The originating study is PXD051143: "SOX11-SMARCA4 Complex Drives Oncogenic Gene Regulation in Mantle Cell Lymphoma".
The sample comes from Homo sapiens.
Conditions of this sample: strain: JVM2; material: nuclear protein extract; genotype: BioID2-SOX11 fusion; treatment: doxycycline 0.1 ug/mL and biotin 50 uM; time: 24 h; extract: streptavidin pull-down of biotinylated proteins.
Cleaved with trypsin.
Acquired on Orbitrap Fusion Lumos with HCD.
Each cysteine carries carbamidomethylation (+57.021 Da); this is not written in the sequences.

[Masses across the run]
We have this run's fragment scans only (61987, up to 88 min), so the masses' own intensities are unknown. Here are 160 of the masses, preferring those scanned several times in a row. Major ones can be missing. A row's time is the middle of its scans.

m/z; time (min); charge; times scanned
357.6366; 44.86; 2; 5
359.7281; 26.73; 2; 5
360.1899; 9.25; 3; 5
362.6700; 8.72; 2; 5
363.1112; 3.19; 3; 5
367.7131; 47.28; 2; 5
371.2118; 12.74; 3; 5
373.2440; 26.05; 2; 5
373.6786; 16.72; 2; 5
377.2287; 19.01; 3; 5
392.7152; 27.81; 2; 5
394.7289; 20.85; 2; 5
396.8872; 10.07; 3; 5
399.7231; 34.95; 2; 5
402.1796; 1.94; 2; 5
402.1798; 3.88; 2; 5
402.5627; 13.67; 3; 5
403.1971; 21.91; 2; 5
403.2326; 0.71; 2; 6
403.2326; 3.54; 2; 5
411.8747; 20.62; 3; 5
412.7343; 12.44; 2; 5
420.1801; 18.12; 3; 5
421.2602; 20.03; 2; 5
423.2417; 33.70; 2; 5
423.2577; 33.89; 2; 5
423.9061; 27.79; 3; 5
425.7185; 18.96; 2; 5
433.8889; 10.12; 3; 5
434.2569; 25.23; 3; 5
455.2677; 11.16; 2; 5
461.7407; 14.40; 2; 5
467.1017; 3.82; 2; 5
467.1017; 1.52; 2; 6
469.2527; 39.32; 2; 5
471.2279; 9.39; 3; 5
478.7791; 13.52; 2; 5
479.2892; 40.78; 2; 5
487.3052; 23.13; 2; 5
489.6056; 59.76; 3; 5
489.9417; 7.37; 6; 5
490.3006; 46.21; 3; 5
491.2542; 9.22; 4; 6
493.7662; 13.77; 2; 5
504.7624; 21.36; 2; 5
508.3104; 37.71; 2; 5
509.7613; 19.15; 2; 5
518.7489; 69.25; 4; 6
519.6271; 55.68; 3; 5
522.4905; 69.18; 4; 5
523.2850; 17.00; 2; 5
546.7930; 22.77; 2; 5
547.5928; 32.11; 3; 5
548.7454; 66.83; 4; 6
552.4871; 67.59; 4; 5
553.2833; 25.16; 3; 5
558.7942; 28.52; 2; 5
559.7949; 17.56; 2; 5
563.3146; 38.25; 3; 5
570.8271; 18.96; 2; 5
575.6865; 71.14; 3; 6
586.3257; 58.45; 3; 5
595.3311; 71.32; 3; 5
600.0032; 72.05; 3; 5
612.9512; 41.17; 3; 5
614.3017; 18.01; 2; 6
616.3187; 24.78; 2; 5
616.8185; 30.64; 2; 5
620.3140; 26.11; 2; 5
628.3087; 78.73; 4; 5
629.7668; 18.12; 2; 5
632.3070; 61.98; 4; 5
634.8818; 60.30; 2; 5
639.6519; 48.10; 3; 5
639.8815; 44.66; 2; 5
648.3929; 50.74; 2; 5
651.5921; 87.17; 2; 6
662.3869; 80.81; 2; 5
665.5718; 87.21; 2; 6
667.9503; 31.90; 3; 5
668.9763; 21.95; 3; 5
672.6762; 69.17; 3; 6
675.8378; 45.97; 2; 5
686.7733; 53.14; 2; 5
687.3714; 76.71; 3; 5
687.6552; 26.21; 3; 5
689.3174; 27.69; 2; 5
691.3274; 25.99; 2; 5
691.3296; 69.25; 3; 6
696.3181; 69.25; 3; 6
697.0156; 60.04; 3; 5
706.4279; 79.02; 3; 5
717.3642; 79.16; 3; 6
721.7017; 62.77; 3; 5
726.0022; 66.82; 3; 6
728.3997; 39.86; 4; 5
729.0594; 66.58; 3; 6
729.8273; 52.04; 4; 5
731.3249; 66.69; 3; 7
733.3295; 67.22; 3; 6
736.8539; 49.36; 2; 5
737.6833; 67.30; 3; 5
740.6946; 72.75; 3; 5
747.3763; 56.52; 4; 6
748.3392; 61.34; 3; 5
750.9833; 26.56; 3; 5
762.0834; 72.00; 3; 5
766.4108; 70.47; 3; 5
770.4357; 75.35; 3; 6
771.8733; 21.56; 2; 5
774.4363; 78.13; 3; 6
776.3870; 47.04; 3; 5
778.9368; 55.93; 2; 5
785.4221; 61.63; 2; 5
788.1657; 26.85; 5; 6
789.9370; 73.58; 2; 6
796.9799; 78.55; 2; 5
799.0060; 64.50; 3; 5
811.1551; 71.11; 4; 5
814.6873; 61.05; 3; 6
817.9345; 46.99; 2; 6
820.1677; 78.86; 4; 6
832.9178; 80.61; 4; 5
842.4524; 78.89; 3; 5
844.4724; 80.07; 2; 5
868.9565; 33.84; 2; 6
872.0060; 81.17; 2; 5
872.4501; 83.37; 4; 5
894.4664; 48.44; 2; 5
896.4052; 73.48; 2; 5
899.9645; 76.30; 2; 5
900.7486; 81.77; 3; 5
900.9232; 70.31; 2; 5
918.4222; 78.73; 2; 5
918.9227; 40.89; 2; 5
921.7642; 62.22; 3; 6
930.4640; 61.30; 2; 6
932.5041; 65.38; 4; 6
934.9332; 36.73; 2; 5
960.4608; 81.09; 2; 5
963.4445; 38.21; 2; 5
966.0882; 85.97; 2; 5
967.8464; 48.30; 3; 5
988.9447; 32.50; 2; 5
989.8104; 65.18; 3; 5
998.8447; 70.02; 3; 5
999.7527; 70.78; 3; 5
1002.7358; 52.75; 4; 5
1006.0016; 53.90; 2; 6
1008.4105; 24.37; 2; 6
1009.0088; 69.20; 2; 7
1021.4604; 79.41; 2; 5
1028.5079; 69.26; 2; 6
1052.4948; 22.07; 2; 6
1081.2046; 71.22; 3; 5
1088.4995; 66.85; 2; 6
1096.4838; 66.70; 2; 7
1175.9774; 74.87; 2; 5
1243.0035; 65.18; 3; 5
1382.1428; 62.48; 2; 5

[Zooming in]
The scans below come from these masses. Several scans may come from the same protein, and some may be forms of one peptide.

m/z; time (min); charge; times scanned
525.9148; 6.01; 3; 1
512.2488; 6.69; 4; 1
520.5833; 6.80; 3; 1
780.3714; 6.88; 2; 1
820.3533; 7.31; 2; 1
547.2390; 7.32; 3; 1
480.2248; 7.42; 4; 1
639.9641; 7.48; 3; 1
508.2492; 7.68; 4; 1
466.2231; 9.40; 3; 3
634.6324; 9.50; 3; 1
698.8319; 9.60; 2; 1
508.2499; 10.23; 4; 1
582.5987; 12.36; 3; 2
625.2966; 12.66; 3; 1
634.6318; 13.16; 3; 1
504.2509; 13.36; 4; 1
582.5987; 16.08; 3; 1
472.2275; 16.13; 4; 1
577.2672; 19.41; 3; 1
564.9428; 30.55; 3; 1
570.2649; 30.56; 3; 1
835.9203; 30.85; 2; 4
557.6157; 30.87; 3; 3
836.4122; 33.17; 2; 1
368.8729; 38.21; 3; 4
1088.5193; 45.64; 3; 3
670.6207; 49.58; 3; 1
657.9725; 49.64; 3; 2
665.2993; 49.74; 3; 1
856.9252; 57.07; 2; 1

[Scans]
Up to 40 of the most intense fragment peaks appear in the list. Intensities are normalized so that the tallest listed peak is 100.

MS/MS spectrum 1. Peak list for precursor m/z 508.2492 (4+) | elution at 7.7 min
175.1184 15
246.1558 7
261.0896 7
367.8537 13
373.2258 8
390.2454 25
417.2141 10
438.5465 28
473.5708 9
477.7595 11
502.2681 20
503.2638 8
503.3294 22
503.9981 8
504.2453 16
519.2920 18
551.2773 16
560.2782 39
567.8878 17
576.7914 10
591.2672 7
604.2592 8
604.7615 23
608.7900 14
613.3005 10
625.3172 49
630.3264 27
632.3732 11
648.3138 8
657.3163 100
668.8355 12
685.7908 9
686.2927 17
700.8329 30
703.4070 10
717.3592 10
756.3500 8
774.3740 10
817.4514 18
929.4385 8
Identified fragments:
ion	m/z
y1	175.1184
internal ME	261.0896
y9^3	367.8537
b3	373.2258
y3	390.2454
y11^3	438.5465
y8^2	477.7595
b4	502.2681
y4	503.3294
p-NH3^4	503.9981
p-NH3^4 M+1	504.2453
y9^2	551.2773
y10-CH4SO^2	576.7914
y10^2	608.7900
b5-NH3	613.3005
y11-CH4SO^2	625.3172
b5	630.3264
y5	632.3732
y11-H2O^2	648.3138
y11^2	657.3163
y12-CH4SO^2	668.8355
y12^2	700.8329
y6	703.4070
b6	717.3592
y13-NH3^2	756.3500
y7	817.4514
b8	929.4385
Candidate sequences:
- KIMEQSPDM[Oxidation]HNAEISKR (confidence 99%)
Source protein: Transcription factor SOX-11 (SOX11, P35716) (or a close relative)

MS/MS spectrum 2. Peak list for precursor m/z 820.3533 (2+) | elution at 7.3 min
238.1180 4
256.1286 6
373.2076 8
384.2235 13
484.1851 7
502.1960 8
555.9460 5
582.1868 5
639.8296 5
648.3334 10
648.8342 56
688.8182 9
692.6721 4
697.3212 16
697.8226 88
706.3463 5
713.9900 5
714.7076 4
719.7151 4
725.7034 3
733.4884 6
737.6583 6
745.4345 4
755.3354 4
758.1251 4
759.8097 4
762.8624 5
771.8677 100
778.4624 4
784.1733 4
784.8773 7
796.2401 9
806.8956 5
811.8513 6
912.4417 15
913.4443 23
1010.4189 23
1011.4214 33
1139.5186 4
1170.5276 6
Identified fragments:
ion	m/z
y3	373.2076
b5-H2O	484.1851
b5	502.1960
y13-H3PO4^2	648.3334
y13-NH3^2	688.8182
y13^2	697.3212
p-NH3^2	811.8513
y9-H3PO4	912.4417
y9	1010.4189
Candidate sequences:
- MDPSAKPSASQS[Phospho]PEK (confidence 40%)
- MDPSAKPSAS[Phospho]QSPEK (confidence 20%)
- MDPSAKPS[Phospho]ASQSPEK (confidence 20%)
These differ only in where the modification sits.
Source protein: Transcription factor SOX-11 (SOX11, P35716), if the peptide is right

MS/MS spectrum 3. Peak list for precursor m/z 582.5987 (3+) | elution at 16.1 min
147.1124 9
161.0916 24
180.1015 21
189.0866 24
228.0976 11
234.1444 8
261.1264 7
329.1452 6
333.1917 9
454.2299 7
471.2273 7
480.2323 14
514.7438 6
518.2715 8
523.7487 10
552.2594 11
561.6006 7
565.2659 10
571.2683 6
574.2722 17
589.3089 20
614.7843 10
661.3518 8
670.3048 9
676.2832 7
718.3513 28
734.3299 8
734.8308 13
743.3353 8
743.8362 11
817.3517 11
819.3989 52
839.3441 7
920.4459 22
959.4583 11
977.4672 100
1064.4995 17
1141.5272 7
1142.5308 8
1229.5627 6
Identified fragments:
ion	m/z
y1	147.1124
y2	234.1444
b2	261.1264
b4-CH4SO	454.2299
y10^2	571.2683
y11^2	614.7843
y6	661.3518
y12-NH3^2	670.3048
y13-H2O^2	734.3299
y13-H2O^2 M+1	734.8308
y13^2	743.3353
y13^2 M+1	743.8362
y10	1141.5272
y10 M+1	1142.5308
Candidate sequences:
- IM[Oxidation]EQSPDMHNAEISK (confidence 99%)
Source protein: Transcription factor SOX-11 (SOX11, P35716) (or a close relative)

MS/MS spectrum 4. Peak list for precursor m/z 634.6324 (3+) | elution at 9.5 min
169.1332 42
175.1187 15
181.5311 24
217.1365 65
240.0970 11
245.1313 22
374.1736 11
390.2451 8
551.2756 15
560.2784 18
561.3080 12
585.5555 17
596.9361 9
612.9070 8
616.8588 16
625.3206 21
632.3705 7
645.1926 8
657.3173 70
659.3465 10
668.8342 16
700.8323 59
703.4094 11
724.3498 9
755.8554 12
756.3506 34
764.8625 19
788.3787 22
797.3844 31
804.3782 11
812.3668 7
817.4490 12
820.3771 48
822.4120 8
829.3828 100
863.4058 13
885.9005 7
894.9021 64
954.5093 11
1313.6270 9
Relative to scan 1, this peptide measures about 128.09 Da lighter. Shared peaks include that scan's y1, y3, y5, y6, y7, y9^2, y11^2 and y12^2. Moved by the same mass: that scan's b3 to 245.1313 (b2 here), b4 to 374.1736 (b3 here).
Identified fragments:
ion	m/z
y1	175.1187
a2	217.1365
b2	245.1313
b3	374.1736
y3	390.2451
y9^2	551.2756
y15^3	596.9361
y11-CH4SO^2	625.3206
y5	632.3705
y11^2	657.3173
y12-CH4SO^2	668.8342
y12^2	700.8323
y6	703.4094
y13-H2O^2	755.8554
y13-NH3^2	756.3506
y13^2	764.8625
y14-CH4SO^2	797.3844
y7	817.4490
y14-H2O^2	820.3771
y14^2	829.3828
y15-H2O^2	885.9005
y15^2	894.9021
y8	954.5093
y11	1313.6270
Candidate sequences:
- IMEQSPDM[Oxidation]HNAEISKR (confidence 99%)
Source protein: Transcription factor SOX-11 (SOX11, P35716) (or a close relative)

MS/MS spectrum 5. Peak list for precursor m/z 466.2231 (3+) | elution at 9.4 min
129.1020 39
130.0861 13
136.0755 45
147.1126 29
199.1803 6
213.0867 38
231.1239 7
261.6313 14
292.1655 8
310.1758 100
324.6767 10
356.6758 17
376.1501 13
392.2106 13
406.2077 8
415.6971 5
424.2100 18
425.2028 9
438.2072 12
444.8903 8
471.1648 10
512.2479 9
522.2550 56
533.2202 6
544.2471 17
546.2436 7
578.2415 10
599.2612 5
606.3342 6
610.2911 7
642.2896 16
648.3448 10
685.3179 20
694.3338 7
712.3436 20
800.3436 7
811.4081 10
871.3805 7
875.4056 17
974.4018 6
Identified fragments:
ion	m/z
y1-H2O	129.1020
y1-NH3	130.0861
imm Y	136.0755
y1	147.1126
internal PD	213.0867
y4^2	261.6313
y2-H2O	292.1655
y2	310.1758
b6^2	356.6758
internal DYP	376.1501
y3	425.2028
b7^2	438.2072
p-CH4SO^3	444.8903
internal HM[Oxidation]AD	471.1648
y4	522.2550
b9^2	544.2471
y9-CH4SO^2	546.2436
y9^2	578.2415
y10-CH4SO^2	610.2911
y10^2	642.2896
b6-CH4SO	648.3448
y5	685.3179
b6-H2O	694.3338
b6	712.3436
y6	800.3436
b7-CH4SO	811.4081
y7	871.3805
b7	875.4056
Candidate sequences:
- LKHM[Oxidation]ADYPDYK (confidence 99%)
Source protein: Transcription factor SOX-11 (SOX11, P35716) (or a close relative)

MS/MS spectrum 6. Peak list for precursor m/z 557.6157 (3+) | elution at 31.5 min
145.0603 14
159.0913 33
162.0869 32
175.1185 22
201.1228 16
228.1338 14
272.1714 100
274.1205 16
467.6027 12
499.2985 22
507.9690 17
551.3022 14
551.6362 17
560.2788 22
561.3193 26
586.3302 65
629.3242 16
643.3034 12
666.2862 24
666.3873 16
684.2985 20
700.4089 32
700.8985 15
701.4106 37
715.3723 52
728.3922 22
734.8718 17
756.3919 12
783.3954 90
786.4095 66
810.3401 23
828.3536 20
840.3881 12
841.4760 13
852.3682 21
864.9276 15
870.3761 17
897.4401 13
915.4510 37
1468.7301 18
Identified fragments:
ion	m/z
y1	175.1185
b2	228.1338
y2	272.1714
y4	499.2985
y5	586.3302
b6	643.3034
y6	715.3723
a7	728.3922
b7	756.3919
y7	786.4095
y8-H2O	897.4401
y8	915.4510
Candidate sequences:
- VQQAESLEAESNLPR (confidence 99%)
Source protein: Transcription factor SOX-11 (SOX11, P35716)

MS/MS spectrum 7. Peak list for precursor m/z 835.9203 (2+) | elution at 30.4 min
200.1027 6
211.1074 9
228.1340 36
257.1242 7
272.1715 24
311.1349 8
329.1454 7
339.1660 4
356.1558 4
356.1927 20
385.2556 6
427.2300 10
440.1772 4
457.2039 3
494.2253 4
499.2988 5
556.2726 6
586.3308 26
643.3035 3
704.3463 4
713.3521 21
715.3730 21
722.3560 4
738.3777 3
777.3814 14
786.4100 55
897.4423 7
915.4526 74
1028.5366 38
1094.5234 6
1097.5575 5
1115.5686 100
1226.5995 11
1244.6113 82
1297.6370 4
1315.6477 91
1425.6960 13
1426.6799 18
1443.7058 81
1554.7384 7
The same neutral mass as scan 6, at another charge. Recurring here: scan 6's b2, b6, y2, y4, y5, y6, y7 and y8.
Identified fragments:
ion	m/z
internal QA	200.1027
b2-NH3	211.1074
b2	228.1340
internal QQ	257.1242
y2	272.1715
internal QAE-H2O	311.1349
internal QAE	329.1454
b3-NH3	339.1660
b3	356.1927
y3	385.2556
b4	427.2300
internal QQAE	457.2039
y4	499.2988
b5	556.2726
y5	586.3308
b6	643.3035
y13-H2O^2	713.3521
y6	715.3730
y13^2	722.3560
b7-H2O	738.3777
y14-H2O^2	777.3814
y7	786.4100
y8-H2O	897.4423
y8	915.4526
y9	1028.5366
y10-H2O	1097.5575
y10	1115.5686
y11-H2O	1226.5995
y11	1244.6113
y12-H2O	1297.6370
y12	1315.6477
y13-H2O	1425.6960
y13-NH3	1426.6799
y13	1443.7058
y14-NH3	1554.7384
Candidate sequences:
- VQQAESLEAESNLPR (confidence 99%)
Source protein: Transcription factor SOX-11 (SOX11, P35716)

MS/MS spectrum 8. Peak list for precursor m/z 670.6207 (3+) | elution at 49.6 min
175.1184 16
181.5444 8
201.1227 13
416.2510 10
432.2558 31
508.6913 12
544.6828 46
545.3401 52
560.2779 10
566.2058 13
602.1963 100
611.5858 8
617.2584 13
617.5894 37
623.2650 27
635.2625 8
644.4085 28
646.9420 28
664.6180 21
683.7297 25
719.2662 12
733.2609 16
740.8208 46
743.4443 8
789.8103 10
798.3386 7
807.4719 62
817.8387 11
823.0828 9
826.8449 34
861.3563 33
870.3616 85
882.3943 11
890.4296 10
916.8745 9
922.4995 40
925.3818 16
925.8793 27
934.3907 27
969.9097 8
Identified fragments:
ion	m/z
y1	175.1184
internal SL	201.1227
y4	432.2558
y5	545.3401
y18^3	623.2650
y6	644.4085
y19^3	646.9420
p-H2O^3	664.6180
y14^2	740.8208
y15^2	798.3386
y7	807.4719
y16-H2O^2	817.8387
y16^2	826.8449
y17-H2O^2	861.3563
y17^2	870.3616
y8	922.4995
y18-H2O^2	925.3818
y18-NH3^2	925.8793
y18^2	934.3907
y19^2	969.9097
Candidate sequences:
- AAQSGDYGGAGDDYVLGSLR and a calcium ion in place of two protons (+37.947 Da), position not fixed by the fragments (confidence 90%)
Source protein: Transcription factor SOX-11 (SOX11, P35716)

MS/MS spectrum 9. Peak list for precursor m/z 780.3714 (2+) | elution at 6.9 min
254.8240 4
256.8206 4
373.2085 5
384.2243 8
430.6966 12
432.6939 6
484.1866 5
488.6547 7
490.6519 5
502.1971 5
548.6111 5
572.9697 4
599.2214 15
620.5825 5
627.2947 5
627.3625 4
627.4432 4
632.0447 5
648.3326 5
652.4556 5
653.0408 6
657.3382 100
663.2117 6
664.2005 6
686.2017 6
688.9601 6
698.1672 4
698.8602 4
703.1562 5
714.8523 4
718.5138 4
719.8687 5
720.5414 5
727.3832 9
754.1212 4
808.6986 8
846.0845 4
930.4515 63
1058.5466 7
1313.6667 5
Identified fragments:
ion	m/z
y3	373.2085
internal PSAK	384.2243
b5-H2O	484.1866
b5	502.1971
y13-H2O^2	648.3326
y13^2	657.3382
y14^2	714.8523
y9	930.4515
y10	1058.5466
y13	1313.6667
Candidate sequences:
- MDPSAKPSASQSPEK (confidence 90%)
Source protein: Transcription factor SOX-11 (SOX11, P35716)

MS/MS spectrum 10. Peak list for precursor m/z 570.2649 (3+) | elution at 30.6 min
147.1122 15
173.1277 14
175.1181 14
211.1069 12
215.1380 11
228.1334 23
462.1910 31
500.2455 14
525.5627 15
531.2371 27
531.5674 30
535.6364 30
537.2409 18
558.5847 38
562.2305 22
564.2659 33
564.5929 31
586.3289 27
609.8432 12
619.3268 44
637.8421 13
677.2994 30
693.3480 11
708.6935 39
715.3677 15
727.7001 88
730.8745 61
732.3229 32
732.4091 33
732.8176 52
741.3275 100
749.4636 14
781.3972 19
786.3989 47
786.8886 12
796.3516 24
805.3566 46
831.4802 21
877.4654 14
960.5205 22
Against scan 7, the neutral mass is about 37.95 Da heavier. Recurring here: that scan's b2, y5 and y6. Moved by the same mass, divided by the ion's charge: that scan's y13^2 to 741.3275.
Identified fragments:
ion	m/z
y1	175.1181
b2-NH3	211.1069
b2	228.1334
y14^3	537.2409
p-NH3^3	564.5929
y5	586.3289
y12^2	677.2994
y6	715.3677
y13-H2O^2	732.3229
y13-NH3^2	732.8176
y13^2	741.3275
y14-H2O^2	796.3516
y14^2	805.3566
Candidate sequences:
- VQQAESLEAESNLPR + a calcium ion in place of two protons (+37.947 Da) (site open) (confidence 90%)
Source protein: Transcription factor SOX-11 (SOX11, P35716)

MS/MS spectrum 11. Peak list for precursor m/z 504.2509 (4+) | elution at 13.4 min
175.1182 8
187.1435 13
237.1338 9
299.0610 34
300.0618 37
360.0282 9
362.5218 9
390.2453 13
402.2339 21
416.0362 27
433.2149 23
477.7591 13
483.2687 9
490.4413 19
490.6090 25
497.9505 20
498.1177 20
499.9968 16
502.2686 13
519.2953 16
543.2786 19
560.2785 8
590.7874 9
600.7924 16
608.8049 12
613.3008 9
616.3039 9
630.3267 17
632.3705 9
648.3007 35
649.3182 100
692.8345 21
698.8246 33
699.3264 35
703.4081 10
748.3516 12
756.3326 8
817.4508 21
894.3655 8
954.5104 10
Relative to scan 1, the neutral mass is about 15.99 Da lighter. Recurring here: scan 1's b4, b5, y1, y3, y5, y6, y7 and y8^2. Moved by the same mass, divided by the ion's charge: that scan's y9^2 to 543.2786, y9^3 to 362.5218, y10^2 to 600.7924, y11^2 to 649.3182, y11^3 to 433.2149.
Identified fragments:
ion	m/z
y1	175.1182
y9^3	362.5218
y3	390.2453
y11^3	433.2149
y8^2	477.7591
p-NH3^4	499.9968
b4	502.2686
y9^2	543.2786
y10^2	600.7924
b5-NH3	613.3008
b5	630.3267
y5	632.3705
y11^2	649.3182
y12^2	692.8345
y6	703.4081
y13-NH3^2	748.3516
b13^2	756.3326
y7	817.4508
y8	954.5104
Candidate sequences:
- KIMEQSPDMHNAEISKR (confidence 99%)
Source protein: Transcription factor SOX-11 (SOX11, P35716) (or a close relative)

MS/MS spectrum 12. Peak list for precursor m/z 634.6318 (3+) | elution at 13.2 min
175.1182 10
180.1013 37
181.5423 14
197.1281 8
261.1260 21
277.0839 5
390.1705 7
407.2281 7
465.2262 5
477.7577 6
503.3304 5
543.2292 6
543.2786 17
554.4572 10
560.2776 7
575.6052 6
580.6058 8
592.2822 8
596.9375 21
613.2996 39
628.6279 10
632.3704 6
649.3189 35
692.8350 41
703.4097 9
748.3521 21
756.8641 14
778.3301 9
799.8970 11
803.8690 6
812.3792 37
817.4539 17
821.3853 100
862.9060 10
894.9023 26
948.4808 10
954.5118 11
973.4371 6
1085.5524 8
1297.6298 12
The same precursor as scan 4, but 4 min later. A modification may sit on another residue here, which would move the fragments between the two sites. Shared peaks include that scan's y1, y5, y6, y7, y8, y15^2 and y15^3.
Identified fragments:
ion	m/z
y1	175.1182
b2-CH4SO	197.1281
b2	261.1260
internal M[Oxidation]E	277.0839
b3	390.1705
y8^2	477.7577
y4	503.3304
y9^2	543.2786
y10-NH3^2	592.2822
y15^3	596.9375
p-CH4SO^3	613.2996
p-H2O^3	628.6279
y5	632.3704
y11^2	649.3189
y12^2	692.8350
y6	703.4097
y13-NH3^2	748.3521
y13^2	756.8641
y14-H2O^2	812.3792
y7	817.4539
y14^2	821.3853
y15-CH4SO^2	862.9060
y15^2	894.9023
y8	954.5118
y9	1085.5524
y11	1297.6298
Candidate sequences:
- IM[Oxidation]EQSPDMHNAEISKR (confidence 99%)
Source protein: Transcription factor SOX-11 (SOX11, P35716) (or a close relative)

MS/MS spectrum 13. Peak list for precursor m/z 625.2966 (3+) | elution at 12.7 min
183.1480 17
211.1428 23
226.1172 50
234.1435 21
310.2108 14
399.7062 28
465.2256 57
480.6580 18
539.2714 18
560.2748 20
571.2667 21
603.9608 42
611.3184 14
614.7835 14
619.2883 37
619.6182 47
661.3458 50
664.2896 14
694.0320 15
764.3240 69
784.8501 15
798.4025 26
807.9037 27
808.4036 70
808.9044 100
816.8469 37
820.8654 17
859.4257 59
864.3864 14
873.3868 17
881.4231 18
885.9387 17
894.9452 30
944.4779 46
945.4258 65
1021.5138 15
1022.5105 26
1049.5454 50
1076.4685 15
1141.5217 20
Compared with scan 3, the neutral mass is about 128.09 Da heavier. Shared peaks include scan 3's y2, y6, y10, y10^2 and y11^2.
Identified fragments:
ion	m/z
y2	234.1435
y7^2	399.7062
y8^2	465.2256
y10^2	571.2667
p-CH4SO^3	603.9608
y11^2	614.7835
p-H2O^3	619.2883
p-NH3^3	619.6182
y6	661.3458
b11^2	664.2896
b13^2	764.3240
y14-CH4SO^2	784.8501
y7	798.4025
y14^2	816.8469
b14^2	820.8654
b15^2	864.3864
y15^2	873.3868
b8	945.4258
b9	1076.4685
y10	1141.5217
Candidate sequences:
- KIM[Oxidation]EQSPDMHNAEISK (confidence 99%)
Source protein: Transcription factor SOX-11 (SOX11, P35716) (or a close relative)

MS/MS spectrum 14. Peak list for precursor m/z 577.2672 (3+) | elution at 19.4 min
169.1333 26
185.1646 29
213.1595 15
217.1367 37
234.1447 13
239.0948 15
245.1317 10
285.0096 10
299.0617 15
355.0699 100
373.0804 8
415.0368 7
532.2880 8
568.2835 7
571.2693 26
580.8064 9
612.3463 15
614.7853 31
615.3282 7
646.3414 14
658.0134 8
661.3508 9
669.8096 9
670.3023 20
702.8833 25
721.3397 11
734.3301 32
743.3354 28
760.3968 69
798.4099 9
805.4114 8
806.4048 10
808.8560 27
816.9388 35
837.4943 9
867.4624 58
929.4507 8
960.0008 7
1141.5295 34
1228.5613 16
Compared with scan 3, this peptide measures about 15.99 Da lighter. Recurring here: scan 3's y2, y6, y10, y10^2, y11^2 and y13^2. Shifted by that mass: scan 3's b2 to 245.1317.
Identified fragments:
ion	m/z
a2	217.1367
y2	234.1447
b2	245.1317
y10^2	571.2693
y11^2	614.7853
y6	661.3508
y12-H2O^2	669.8096
y12-NH3^2	670.3023
y13-H2O^2	734.3301
y13^2	743.3354
y7	798.4099
y14^2	808.8560
y8	929.4507
y10	1141.5295
y11	1228.5613
Candidate sequences:
- IMEQSPDMHNAEISK (confidence 99%)
Source protein: Transcription factor SOX-11 (SOX11, P35716) (or a close relative)

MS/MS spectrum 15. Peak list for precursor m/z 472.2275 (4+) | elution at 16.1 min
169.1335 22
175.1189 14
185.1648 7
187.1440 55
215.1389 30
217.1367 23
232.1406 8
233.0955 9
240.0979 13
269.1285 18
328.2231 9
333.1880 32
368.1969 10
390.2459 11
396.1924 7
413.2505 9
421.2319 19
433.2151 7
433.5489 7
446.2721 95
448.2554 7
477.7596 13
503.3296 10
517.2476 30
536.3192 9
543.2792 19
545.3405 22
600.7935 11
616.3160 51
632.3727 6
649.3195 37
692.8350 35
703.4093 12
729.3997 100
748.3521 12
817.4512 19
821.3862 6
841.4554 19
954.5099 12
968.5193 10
Relative to scan 12, this peptide measures about 15.99 Da lighter. The peaks in common include scan 12's y6, y7, y8, y8^2, y9^2, y11^2, y12^2 and y14^2.
Identified fragments:
ion	m/z
y1	175.1189
a2	217.1367
y3	390.2459
y11^3	433.2151
y11^3 M+1	433.5489
y8^2	477.7596
y4	503.3296
y9^2	543.2792
y10^2	600.7935
y5	632.3727
y11^2	649.3195
y12^2	692.8350
y6	703.4093
y13-NH3^2	748.3521
y7	817.4512
y14^2	821.3862
y8	954.5099
Candidate sequences:
- IMEQSPDMHNAEISKR (confidence 99%)
Source protein: Transcription factor SOX-11 (SOX11, P35716) (or a close relative)
Likely co-fragmented peptide: TLLVNNNR, charge 2, m/z 472.27; its peaks: b2 215.1389, b3 328.2231, y4 517.2476, y5 616.3160, y6 729.3997

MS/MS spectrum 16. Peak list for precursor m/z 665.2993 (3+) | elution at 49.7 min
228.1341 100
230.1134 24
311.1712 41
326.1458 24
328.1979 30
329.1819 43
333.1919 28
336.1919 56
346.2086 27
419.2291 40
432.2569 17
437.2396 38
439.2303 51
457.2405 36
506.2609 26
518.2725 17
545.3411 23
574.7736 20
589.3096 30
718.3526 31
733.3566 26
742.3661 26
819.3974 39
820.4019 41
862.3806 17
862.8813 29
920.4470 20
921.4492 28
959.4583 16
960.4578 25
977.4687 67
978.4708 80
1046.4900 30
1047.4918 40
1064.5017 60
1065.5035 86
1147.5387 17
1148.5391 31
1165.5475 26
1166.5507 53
Identified fragments:
ion	m/z
y4	432.2569
y5	545.3411
y17^2	862.3806
y17^2 M+1	862.8813
Candidate sequences:
- AAQSGDYGGAGDDYVLGSLR, carrying a sodium ion in place of a proton (+21.982 Da) at an undetermined site (confidence 40%)
Source protein: Transcription factor SOX-11 (SOX11, P35716), if the peptide is right

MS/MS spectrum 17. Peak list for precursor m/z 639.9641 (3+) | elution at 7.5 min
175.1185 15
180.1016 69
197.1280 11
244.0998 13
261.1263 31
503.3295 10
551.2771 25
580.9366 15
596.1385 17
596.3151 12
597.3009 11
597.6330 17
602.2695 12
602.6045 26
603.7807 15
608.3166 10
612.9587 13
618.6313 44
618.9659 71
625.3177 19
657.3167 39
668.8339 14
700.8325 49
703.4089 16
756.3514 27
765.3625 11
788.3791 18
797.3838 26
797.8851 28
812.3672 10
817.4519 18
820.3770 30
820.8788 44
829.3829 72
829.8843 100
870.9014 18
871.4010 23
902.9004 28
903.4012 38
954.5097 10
Relative to scan 4, this peptide measures about 16.00 Da heavier. Shared peaks include that scan's y1, y6, y7, y8, y9^2, y11^2, y12^2 and y14^2. Shifted by that mass, divided by the ion's charge: scan 4's b2 to 261.1263, y15^2 to 902.9004, y15^3 to 602.2695.
Identified fragments:
ion	m/z
y1	175.1185
b2-CH4SO	197.1280
b2	261.1263
y4	503.3295
y9^2	551.2771
y15^3	602.2695
p-CH4SO^3	618.6313
p-CH4SO^3 M+1	618.9659
y11-CH4SO^2	625.3177
y11^2	657.3167
y12-CH4SO^2	668.8339
y12^2	700.8325
y6	703.4089
y13-NH3^2	756.3514
y14-CH4SO^2	797.3838
y14-CH4SO^2 M+1	797.8851
y7	817.4519
y14-H2O^2	820.3770
y14-H2O^2 M+1	820.8788
y14^2	829.3829
y14^2 M+1	829.8843
y15-CH4SO^2	870.9014
y15-CH4SO^2 M+1	871.4010
y15^2	902.9004
y15^2 M+1	903.4012
y8	954.5097
Candidate sequences:
- IM[Oxidation]EQSPDM[Oxidation]HNAEISKR (confidence 99%)
Source protein: Transcription factor SOX-11 (SOX11, P35716) (or a close relative)

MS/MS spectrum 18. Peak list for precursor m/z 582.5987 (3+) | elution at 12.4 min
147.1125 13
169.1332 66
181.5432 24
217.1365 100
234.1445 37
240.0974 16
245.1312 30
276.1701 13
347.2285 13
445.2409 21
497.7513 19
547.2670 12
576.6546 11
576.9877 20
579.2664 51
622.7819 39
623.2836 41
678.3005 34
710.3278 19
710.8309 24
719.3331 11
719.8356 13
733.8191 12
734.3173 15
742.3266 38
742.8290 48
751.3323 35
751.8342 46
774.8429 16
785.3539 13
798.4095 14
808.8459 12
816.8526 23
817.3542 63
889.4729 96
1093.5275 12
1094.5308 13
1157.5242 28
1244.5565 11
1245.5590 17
Relative to scan 14, this peptide measures about 15.99 Da heavier. Recurring here: that scan's b2, y2 and y7. Shifted by that mass, divided by the ion's charge: that scan's y10 to 1157.5242, y10^2 to 579.2664, y11 to 1244.5565, y11^2 to 622.7819, y13^2 to 751.3323.
Identified fragments:
ion	m/z
y1	147.1125
a2	217.1365
y2	234.1445
b2	245.1312
y3	347.2285
y10-CH4SO^2	547.2670
y10^2	579.2664
y11^2	622.7819
y11^2 M+1	623.2836
y12-NH3^2	678.3005
y13-CH4SO^2	719.3331
y13-CH4SO^2 M+1	719.8356
y13-H2O^2	742.3266
y13-H2O^2 M+1	742.8290
y13^2	751.3323
y13^2 M+1	751.8342
y7	798.4095
y14^2	816.8526
y10-CH4SO	1093.5275
y10-CH4SO M+1	1094.5308
y10	1157.5242
y11	1244.5565
y11 M+1	1245.5590
Candidate sequences:
- IMEQSPDM[Oxidation]HNAEISK (confidence 99%)
Source protein: Transcription factor SOX-11 (SOX11, P35716) (or a close relative)

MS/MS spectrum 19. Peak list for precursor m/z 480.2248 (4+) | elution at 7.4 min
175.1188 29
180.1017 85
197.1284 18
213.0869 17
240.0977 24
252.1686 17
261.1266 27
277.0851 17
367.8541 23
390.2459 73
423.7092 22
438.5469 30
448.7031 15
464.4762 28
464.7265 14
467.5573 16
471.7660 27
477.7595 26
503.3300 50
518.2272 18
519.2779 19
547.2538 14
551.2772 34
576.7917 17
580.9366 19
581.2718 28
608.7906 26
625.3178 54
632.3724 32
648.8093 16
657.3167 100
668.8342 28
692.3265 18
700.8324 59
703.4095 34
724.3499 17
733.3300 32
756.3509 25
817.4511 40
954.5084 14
Same neutral mass as scan 17, in a different charge state and at about the same time. The peaks in common include scan 17's y1, y4, y6, y7, y8, y9^2, y11^2 and y12^2.
Identified fragments:
ion	m/z
y1	175.1188
b2-CH4SO	197.1284
internal PD	213.0869
y4^2	252.1686
b2	261.1266
internal M[Oxidation]E	277.0851
y9^3	367.8541
y3	390.2459
y11^3	438.5469
y12^3	467.5573
y8^2	477.7595
y4	503.3300
b4	518.2272
y9-CH4SO^2	519.2779
y9^2	551.2772
y10-CH4SO^2	576.7917
y10^2	608.7906
y11-CH4SO^2	625.3178
y5	632.3724
y11-NH3^2	648.8093
y11^2	657.3167
y12-CH4SO^2	668.8342
y12-NH3^2	692.3265
y12^2	700.8324
y6	703.4095
y13-NH3^2	756.3509
y7	817.4511
y8	954.5084
Candidate sequences:
- IM[Oxidation]EQSPDM[Oxidation]HNAEISKR (confidence 99%)
Source protein: Transcription factor SOX-11 (SOX11, P35716) (or a close relative)

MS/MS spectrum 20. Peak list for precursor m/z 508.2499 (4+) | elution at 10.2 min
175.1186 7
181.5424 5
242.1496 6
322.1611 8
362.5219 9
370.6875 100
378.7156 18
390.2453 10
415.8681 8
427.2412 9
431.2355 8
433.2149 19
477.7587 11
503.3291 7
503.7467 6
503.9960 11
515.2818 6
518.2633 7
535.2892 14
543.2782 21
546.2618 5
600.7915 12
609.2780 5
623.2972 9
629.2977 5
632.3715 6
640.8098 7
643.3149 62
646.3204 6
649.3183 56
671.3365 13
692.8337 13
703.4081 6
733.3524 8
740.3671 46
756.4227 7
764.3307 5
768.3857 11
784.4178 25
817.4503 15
The same precursor as scan 1, but 3 min later. A modification may sit on another residue here, which would move the fragments between the two sites. Shared peaks include that scan's y1, y3, y4, y5, y6, y7 and y8^2.
Identified fragments:
ion	m/z
y1	175.1186
y9^3	362.5219
y3	390.2453
y11^3	433.2149
y8^2	477.7587
y4	503.3291
p-H2O^4	503.7467
p-NH3^4	503.9960
b4	518.2633
y9^2	543.2782
y10^2	600.7915
b5-NH3	629.2977
y5	632.3715
y11-NH3^2	640.8098
b5	646.3204
y11^2	649.3183
y12^2	692.8337
y6	703.4081
b6	733.3524
b13^2	764.3307
y7	817.4503
Candidate sequences:
- KIM[Oxidation]EQSPDMHNAEISKR (confidence 99%)
Source protein: Transcription factor SOX-11 (SOX11, P35716) (or a close relative)

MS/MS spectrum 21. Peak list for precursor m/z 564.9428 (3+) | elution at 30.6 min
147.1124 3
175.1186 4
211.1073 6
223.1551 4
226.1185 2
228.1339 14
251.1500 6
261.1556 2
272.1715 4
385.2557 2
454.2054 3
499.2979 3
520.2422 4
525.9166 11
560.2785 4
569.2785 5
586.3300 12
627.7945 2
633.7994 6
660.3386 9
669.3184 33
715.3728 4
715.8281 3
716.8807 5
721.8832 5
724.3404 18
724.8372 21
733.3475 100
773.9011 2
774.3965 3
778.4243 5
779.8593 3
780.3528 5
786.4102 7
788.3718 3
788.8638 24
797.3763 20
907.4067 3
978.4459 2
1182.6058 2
Compared with scan 7, this peptide measures about 21.98 Da heavier. Recurring here: scan 7's b2, y2, y3, y4, y5, y6 and y7. Moved by the same mass, divided by the ion's charge: that scan's y13^2 to 733.3475.
Identified fragments:
ion	m/z
y1	175.1186
b2-NH3	211.1073
b2	228.1339
y2	272.1715
y3	385.2557
y4	499.2979
y5	586.3300
y11^2	633.7994
y12^2	669.3184
y6	715.3728
y13-H2O^2	724.3404
y13-NH3^2	724.8372
y13^2	733.3475
y7	786.4102
y14-H2O^2	788.3718
y14-NH3^2	788.8638
y14^2	797.3763
b8	907.4067
b9	978.4459
Candidate sequences:
- VQQAESLEAESNLPR and a sodium ion in place of a proton (+21.982 Da), position not fixed by the fragments (confidence 90%)
Source protein: Transcription factor SOX-11 (SOX11, P35716)

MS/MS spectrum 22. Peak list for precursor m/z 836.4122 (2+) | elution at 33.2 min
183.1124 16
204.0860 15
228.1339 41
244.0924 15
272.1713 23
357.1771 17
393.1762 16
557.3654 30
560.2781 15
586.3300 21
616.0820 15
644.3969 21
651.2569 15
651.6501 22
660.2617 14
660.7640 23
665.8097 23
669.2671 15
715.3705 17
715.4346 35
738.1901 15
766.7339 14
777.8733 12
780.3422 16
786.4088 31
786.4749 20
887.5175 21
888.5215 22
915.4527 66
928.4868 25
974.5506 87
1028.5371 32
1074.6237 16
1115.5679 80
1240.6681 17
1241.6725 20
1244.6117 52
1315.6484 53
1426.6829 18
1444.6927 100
Compared with scan 7, the neutral mass is about 0.98 Da heavier. Shared peaks include scan 7's y5, y6, y7, y8, y9, y10, y11 and y12. Moved by the same mass: scan 7's b3 to 357.1771, y13 to 1444.6927.
Identified fragments:
ion	m/z
b2	228.1339
y2	272.1713
b3	357.1771
y5	586.3300
y6	715.3705
y14-H2O^2	777.8733
y7	786.4088
y8	915.4527
y9	1028.5371
y10	1115.5679
y11	1244.6117
y12	1315.6484
y13-H2O	1426.6829
y13	1444.6927
Candidate sequences:
- VQQ[Deamidated]AESLEAESNLPR (confidence 99%)
Source protein: Transcription factor SOX-11 (SOX11, P35716)

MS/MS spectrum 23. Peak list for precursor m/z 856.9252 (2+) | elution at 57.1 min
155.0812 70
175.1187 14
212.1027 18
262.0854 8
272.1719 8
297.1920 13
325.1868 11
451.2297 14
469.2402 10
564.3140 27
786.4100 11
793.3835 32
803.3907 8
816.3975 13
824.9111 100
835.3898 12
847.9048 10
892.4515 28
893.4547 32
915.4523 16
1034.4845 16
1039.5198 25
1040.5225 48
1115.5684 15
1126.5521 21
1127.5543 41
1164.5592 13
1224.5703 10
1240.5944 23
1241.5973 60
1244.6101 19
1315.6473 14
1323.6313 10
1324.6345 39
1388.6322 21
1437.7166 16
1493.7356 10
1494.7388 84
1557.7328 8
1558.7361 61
Against scan 7, the neutral mass is about 42.01 Da heavier. Shared peaks include scan 7's y2, y7, y8, y10, y11 and y12. Shifted by that mass: that scan's b4 to 469.2402.
Identified fragments:
ion	m/z
y1	175.1187
y2	272.1719
b4-H2O	451.2297
b4	469.2402
y7	786.4100
y8	915.4523
y10	1115.5684
y11	1244.6101
y12	1315.6473
Candidate sequences:
- [Acetyl]-VQQAESLEAESNLPR (confidence 90%)
Source protein: Transcription factor SOX-11 (SOX11, P35716)

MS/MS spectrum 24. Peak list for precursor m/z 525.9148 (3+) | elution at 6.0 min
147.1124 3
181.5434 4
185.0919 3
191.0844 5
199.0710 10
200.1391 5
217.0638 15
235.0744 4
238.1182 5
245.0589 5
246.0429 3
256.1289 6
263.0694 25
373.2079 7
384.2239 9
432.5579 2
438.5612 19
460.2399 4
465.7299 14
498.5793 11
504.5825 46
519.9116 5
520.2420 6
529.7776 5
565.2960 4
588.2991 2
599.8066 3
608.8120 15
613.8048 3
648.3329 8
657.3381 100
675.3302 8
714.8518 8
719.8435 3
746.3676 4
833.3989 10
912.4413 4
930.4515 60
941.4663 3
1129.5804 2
Against scan 9, this peptide measures about 15.99 Da heavier. Recurring here: that scan's y3, y9, y13^2 and y14^2.
Identified fragments:
ion	m/z
y1	147.1124
internal PS	185.0919
b2-CH4SO	199.0710
internal AK	200.1391
a2	235.0744
internal PSA-H2O	238.1182
b2-H2O	245.0589
internal PSA	256.1289
b2	263.0694
y3	373.2079
internal PSAK	384.2239
y13^3	438.5612
y4	460.2399
y9^2	465.7299
p-CH4SO^3	504.5825
p-H2O^3	519.9116
p-NH3^3	520.2420
y10^2	529.7776
y11^2	565.2960
y5	588.2991
y12-H2O^2	599.8066
y12^2	608.8120
y13-H2O^2	648.3329
y13^2	657.3381
y6	675.3302
y14^2	714.8518
y7	746.3676
y8	833.3989
y9-H2O	912.4413
y9	930.4515
y11	1129.5804
Candidate sequences:
- M[Oxidation]DPSAKPSASQSPEK (confidence 99%)
Source protein: Transcription factor SOX-11 (SOX11, P35716)

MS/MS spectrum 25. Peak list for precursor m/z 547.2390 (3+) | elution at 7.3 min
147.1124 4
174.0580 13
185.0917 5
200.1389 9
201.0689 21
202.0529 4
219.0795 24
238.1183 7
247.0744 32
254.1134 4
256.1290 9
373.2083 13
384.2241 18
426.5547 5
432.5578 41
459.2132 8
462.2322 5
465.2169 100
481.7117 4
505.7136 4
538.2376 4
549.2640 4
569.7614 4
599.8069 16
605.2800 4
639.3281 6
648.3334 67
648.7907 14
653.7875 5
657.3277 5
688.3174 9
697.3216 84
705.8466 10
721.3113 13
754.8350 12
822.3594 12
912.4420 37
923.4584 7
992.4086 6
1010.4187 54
Compared with scan 9, the neutral mass is about 79.97 Da heavier. The peaks in common include scan 9's y3. Moved by the same mass, divided by the ion's charge: that scan's y9 to 1010.4187, y13^2 to 697.3216, y14^2 to 754.8350.
Identified fragments:
ion	m/z
y1	147.1124
internal PS	185.0917
internal AK	200.1389
a2	219.0795
internal PSA-H2O	238.1183
b2	247.0744
internal PSA	256.1290
y3	373.2083
internal PSAK	384.2241
y13^3	465.2169
y9^2	505.7136
y10^2	569.7614
y12-H3PO4^2	599.8069
y11^2	605.2800
y13-H3PO4^2	648.3334
y12^2	648.7907
y13-H2O^2	688.3174
y13^2	697.3216
y14-H3PO4^2	705.8466
y14^2	754.8350
y9-H3PO4	912.4420
y9-H2O	992.4086
y9	1010.4187
Candidate sequences:
- MDPSAKPSASQS[Phospho]PEK (confidence 75%)
- MDPSAKPSAS[Phospho]QSPEK (confidence 20%)
These differ only in where the modification sits.
Source protein: Transcription factor SOX-11 (SOX11, P35716)

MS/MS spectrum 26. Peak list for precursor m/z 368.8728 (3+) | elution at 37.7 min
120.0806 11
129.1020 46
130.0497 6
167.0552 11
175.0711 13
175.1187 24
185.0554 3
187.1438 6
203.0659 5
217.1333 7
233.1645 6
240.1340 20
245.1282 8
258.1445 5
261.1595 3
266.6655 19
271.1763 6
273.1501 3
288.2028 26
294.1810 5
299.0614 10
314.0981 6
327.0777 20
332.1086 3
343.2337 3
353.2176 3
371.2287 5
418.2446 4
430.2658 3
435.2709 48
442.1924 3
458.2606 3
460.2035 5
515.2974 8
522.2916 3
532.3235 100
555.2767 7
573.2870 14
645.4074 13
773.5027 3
Identified fragments:
ion	m/z
imm F	120.0806
a2	175.0711
y1	175.1187
b2-H2O	185.0554
b2	203.0659
internal PF-CO	217.1333
internal FI-CO	233.1645
internal EK-H2O	240.1340
internal PF	245.1282
internal EK	258.1445
internal FI	261.1595
y4^2	266.6655
y2-NH3	271.1763
y2	288.2028
b3-H2O	314.0981
b3	332.1086
internal EKI-H2O	353.2176
internal EKI	371.2287
y3-NH3	418.2446
y3	435.2709
b4-H2O	442.1924
internal SEKI	458.2606
b4	460.2035
y4-NH3	515.2974
y4	532.3235
b5-H2O	555.2767
b5	573.2870
y5	645.4074
y6	773.5027
Candidate sequences:
- DSEKIPFIR (confidence 99%)
Source protein: Transcription factor SOX-11 (SOX11, P35716)

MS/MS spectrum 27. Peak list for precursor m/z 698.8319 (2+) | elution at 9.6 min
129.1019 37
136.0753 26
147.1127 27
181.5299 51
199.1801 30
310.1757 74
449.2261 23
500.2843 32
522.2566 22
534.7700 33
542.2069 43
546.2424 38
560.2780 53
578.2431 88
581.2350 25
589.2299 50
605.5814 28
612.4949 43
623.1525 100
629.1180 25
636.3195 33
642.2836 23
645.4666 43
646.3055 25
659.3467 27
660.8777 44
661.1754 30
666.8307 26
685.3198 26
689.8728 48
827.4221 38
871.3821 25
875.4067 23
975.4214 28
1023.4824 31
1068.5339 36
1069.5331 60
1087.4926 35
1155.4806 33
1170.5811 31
The same neutral mass as scan 5, at another charge and at about the same time. Shared peaks include that scan's b7, y1, y2, y4, y5, y7, y9^2 and y10^2.
Identified fragments:
ion	m/z
y1-H2O	129.1019
imm Y	136.0753
y1	147.1127
y2	310.1757
y4	522.2566
y9-CH4SO^2	546.2424
y9^2	578.2431
y10^2	642.2836
p-CH4SO^2	666.8307
y5	685.3198
y7	871.3821
b7	875.4067
b9-CH4SO	1023.4824
b9	1087.4926
y9	1155.4806
Candidate sequences:
- LKHM[Oxidation]ADYPDYK (confidence 99%)
Source protein: Transcription factor SOX-11 (SOX11, P35716) (or a close relative)

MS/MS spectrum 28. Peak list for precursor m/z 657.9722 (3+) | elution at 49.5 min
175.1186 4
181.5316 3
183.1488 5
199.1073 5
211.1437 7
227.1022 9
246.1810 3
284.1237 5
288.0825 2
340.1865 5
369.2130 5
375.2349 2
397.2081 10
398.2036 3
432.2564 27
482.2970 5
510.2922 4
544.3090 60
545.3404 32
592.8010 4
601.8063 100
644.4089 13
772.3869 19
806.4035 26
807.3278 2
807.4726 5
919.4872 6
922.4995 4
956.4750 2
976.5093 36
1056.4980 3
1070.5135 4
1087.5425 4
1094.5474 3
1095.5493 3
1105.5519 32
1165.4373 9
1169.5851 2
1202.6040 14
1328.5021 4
Against scan 8, the neutral mass is about 37.95 Da lighter. Recurring here: that scan's y1, y4, y5, y6, y7 and y8.
Identified fragments:
ion	m/z
y1	175.1186
internal GDD	288.0825
y3	375.2349
y4	432.2564
y5	545.3404
y6	644.4089
b9	807.3278
y7	807.4726
y8	922.4995
y10	1094.5474
y10 M+1	1095.5493
b13	1165.4373
b14	1328.5021
Candidate sequences:
- AAQSGDYGGAGDDYVLGSLR (confidence 90%)
Source protein: Transcription factor SOX-11 (SOX11, P35716)
Likely co-fragmented peptide: IPEGLFDPSNVK, charge 2, m/z 658.35; its peaks: b2 211.1437, y2 246.1810, b3 340.1865, b4 397.2081, b5 510.2922, y5 544.3090, b7 772.3869, y7 806.4035, y8 919.4872, b9 956.4750, y9 976.5093, b10 1070.5135, y10 1105.5519, b11 1169.5851, y11 1202.6040

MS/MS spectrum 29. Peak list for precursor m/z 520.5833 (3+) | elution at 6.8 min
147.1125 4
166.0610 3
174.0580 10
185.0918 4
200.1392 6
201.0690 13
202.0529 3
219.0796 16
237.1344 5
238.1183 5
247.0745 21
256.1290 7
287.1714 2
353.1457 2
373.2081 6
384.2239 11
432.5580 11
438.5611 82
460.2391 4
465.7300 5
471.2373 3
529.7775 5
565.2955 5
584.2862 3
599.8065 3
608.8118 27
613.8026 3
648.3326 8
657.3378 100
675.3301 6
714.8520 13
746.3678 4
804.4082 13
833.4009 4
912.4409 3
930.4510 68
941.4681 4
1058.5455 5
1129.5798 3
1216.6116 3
The same neutral mass as scan 9, at another charge and at about the same time. Shared peaks include scan 9's y3, y9, y10, y13^2 and y14^2.
Identified fragments:
ion	m/z
y1	147.1125
internal PS	185.0918
internal AK	200.1392
a2	219.0796
internal PSA-H2O	238.1183
b2	247.0745
internal PSA	256.1290
internal SAK	287.1714
y3	373.2081
internal PSAK	384.2239
y13^3	438.5611
y4	460.2391
y9^2	465.7300
y10^2	529.7775
y11^2	565.2955
y12-H2O^2	599.8065
y12^2	608.8118
y13-H2O^2	648.3326
y13^2	657.3378
y6	675.3301
y14^2	714.8520
y7	746.3678
y8	833.4009
y9-H2O	912.4409
y9	930.4510
y10	1058.5455
y11	1129.5798
y12	1216.6116
Candidate sequences:
- MDPSAKPSASQSPEK (confidence 99%)
Source protein: Transcription factor SOX-11 (SOX11, P35716)

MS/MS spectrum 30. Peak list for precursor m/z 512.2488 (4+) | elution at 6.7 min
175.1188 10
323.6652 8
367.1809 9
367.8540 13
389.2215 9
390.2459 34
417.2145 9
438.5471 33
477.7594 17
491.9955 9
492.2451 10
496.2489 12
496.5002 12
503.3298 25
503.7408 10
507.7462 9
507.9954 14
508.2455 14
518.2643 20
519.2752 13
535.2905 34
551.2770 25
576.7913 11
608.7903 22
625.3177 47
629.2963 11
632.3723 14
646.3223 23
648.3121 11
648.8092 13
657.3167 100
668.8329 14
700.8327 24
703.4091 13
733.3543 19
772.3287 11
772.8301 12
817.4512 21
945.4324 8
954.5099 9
Compared with scan 20, the neutral mass is about 16.00 Da heavier. The peaks in common include scan 20's b6, y1, y3, y4, y5, y6, y7 and y8^2. Moved by the same mass, divided by the ion's charge: that scan's b13^2 to 772.3287, y9^2 to 551.2770, y9^3 to 367.8540, y10^2 to 608.7903, y11^2 to 657.3167.
Identified fragments:
ion	m/z
y1	175.1188
b5^2	323.6652
b6^2	367.1809
y9^3	367.8540
b3	389.2215
y3	390.2459
y11^3	438.5471
y8^2	477.7594
p-CH4SO^4	496.2489
p-CH4SO^4 M+1	496.5002
y4	503.3298
p-H2O^4	507.7462
p-NH3^4	507.9954
p-NH3^4 M+1	508.2455
b4	518.2643
y9-CH4SO^2	519.2752
y9^2	551.2770
y10-CH4SO^2	576.7913
y10^2	608.7903
y11-CH4SO^2	625.3177
b5-NH3	629.2963
y5	632.3723
b5	646.3223
y11-H2O^2	648.3121
y11-NH3^2	648.8092
y11^2	657.3167
y12-CH4SO^2	668.8329
y12^2	700.8327
y6	703.4091
b6	733.3543
b13^2	772.3287
b13^2 M+1	772.8301
y7	817.4512
b8	945.4324
y8	954.5099
Candidate sequences:
- KIM[Oxidation]EQSPDM[Oxidation]HNAEISKR (confidence 99%)
Source protein: Transcription factor SOX-11 (SOX11, P35716) (or a close relative)

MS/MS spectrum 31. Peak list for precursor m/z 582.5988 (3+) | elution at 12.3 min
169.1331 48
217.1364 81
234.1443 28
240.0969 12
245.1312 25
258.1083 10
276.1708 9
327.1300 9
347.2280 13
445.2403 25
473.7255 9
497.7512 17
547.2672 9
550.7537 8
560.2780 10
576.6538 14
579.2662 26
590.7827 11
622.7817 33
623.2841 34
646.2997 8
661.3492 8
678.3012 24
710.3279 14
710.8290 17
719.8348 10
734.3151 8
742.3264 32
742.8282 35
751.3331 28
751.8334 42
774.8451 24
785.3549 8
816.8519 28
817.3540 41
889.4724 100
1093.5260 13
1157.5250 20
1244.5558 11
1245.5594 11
Same precursor as scan 18 and at about the same time. Recurring here: that scan's y2, y3, y10, y10^2, y11, y11^2, y13^2 and y14^2.
Identified fragments:
ion	m/z
a2	217.1364
y2	234.1443
internal EQ-H2O	240.0969
b2	245.1312
internal EQ	258.1083
y3	347.2280
y10-CH4SO^2	547.2672
y10^2	579.2662
y11-CH4SO^2	590.7827
y11^2	622.7817
y11^2 M+1	623.2841
y6	661.3492
y12-NH3^2	678.3012
y13-H2O^2	742.3264
y13-H2O^2 M+1	742.8282
y13^2	751.3331
y13^2 M+1	751.8334
y14^2	816.8519
y14^2 M+1	817.3540
y10-CH4SO	1093.5260
y10	1157.5250
y11	1244.5558
y11 M+1	1245.5594
Candidate sequences:
- IMEQSPDM[Oxidation]HNAEISK (confidence 99%)
Source protein: Transcription factor SOX-11 (SOX11, P35716) (or a close relative)

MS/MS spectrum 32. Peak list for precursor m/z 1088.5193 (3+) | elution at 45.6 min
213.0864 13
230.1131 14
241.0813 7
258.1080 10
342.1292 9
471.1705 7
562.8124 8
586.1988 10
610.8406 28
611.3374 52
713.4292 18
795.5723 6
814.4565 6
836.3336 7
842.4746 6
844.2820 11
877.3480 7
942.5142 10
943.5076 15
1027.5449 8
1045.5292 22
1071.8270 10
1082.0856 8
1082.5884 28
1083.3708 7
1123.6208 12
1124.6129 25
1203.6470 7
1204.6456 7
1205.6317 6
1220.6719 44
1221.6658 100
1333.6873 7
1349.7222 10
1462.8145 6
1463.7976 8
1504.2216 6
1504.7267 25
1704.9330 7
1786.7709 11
Identified fragments:
ion	m/z
internal PD	213.0864
a2	230.1131
b2-NH3	241.0813
b2	258.1080
internal EPD	342.1292
internal EPDE	471.1705
y10^2	562.8124
internal PDEED	586.1988
y11^2	611.3374
y6	713.4292
b14-NH3^2	836.3336
y7	842.4746
y9	1027.5449
y19^2	1082.0856
b9-H2O	1083.3708
y10	1124.6129
y11-H2O	1203.6470
y11-NH3	1204.6456
y11	1221.6658
y12	1349.7222
y13	1462.8145
Candidate sequences:
- QEPDEEDEEPPHQQLLQPPGQQ[Deamidated]PSQLLR (confidence 85%)
Source protein: Transcription factor SOX-11 (SOX11, P35716)

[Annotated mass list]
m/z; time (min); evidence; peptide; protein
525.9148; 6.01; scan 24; M[Oxidation]DPSAKPSASQSPEK; SOX11
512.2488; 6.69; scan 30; KIM[Oxidation]EQSPDM[Oxidation]HNAEISKR; SOX11 (or a close relative)
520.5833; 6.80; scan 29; MDPSAKPSASQSPEK; SOX11
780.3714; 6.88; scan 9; MDPSAKPSASQSPEK; SOX11
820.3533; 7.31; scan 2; MDPSAKPSASQS[Phospho]PEK (only a guess); SOX11, if the peptide is right
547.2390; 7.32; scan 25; MDPSAKPSASQS[Phospho]PEK (site uncertain); SOX11
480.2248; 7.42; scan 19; IM[Oxidation]EQSPDM[Oxidation]HNAEISKR; SOX11 (or a close relative)
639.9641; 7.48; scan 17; IM[Oxidation]EQSPDM[Oxidation]HNAEISKR; SOX11 (or a close relative)
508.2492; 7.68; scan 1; KIMEQSPDM[Oxidation]HNAEISKR; SOX11 (or a close relative)
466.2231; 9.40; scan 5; LKHM[Oxidation]ADYPDYK; SOX11 (or a close relative)
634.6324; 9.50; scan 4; IMEQSPDM[Oxidation]HNAEISKR; SOX11 (or a close relative)
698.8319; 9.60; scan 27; LKHM[Oxidation]ADYPDYK; SOX11 (or a close relative)
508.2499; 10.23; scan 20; KIM[Oxidation]EQSPDMHNAEISKR; SOX11 (or a close relative)
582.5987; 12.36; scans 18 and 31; IMEQSPDM[Oxidation]HNAEISK; SOX11 (or a close relative)
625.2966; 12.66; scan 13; KIM[Oxidation]EQSPDMHNAEISK; SOX11 (or a close relative)
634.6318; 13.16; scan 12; IM[Oxidation]EQSPDMHNAEISKR; SOX11 (or a close relative)
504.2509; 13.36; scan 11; KIMEQSPDMHNAEISKR; SOX11 (or a close relative)
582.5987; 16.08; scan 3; IM[Oxidation]EQSPDMHNAEISK; SOX11 (or a close relative)
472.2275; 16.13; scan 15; IMEQSPDMHNAEISKR; SOX11 (or a close relative)
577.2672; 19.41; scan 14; IMEQSPDMHNAEISK; SOX11 (or a close relative)
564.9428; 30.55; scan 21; VQQAESLEAESNLPR and a sodium ion in place of a proton (+21.982 Da), position not fixed by the fragments; SOX11
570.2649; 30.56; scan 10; VQQAESLEAESNLPR, carrying a calcium ion in place of two protons (+37.947 Da) at an undetermined site; SOX11
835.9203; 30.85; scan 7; VQQAESLEAESNLPR; SOX11
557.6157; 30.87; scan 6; VQQAESLEAESNLPR; SOX11
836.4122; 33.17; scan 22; VQQ[Deamidated]AESLEAESNLPR; SOX11
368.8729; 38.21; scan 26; DSEKIPFIR; SOX11
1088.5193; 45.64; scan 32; QEPDEEDEEPPHQQLLQPPGQQ[Deamidated]PSQLLR; SOX11
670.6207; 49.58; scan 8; AAQSGDYGGAGDDYVLGSLR with a calcium ion in place of two protons (+37.947 Da) (unlocalised); SOX11
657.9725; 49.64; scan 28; AAQSGDYGGAGDDYVLGSLR; SOX11
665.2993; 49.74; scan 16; AAQSGDYGGAGDDYVLGSLR and a sodium ion in place of a proton (+21.982 Da), position not fixed by the fragments (only a guess); SOX11, if the peptide is right
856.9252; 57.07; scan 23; [Acetyl]-VQQAESLEAESNLPR; SOX11

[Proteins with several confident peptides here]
- Scans 1, 3, 4, 5, 6, 7, 8, 9, 10, 11, 12, 13, 14, 15, 17, 18, 19, 20, 21, 22, 23, 24, 25, 26, 27, 28, 29, 30, 31 and 32: 10 peptides of Transcription factor SOX-11 (SOX11, P35716). These scans cover residues 2-16, 66-82, 92-100, 107-117, 126-140, 185-204 and 241-268 of its 441 residues. 5 of the peptides could also come from a close relative. Scans 2 and 16 may belong here too.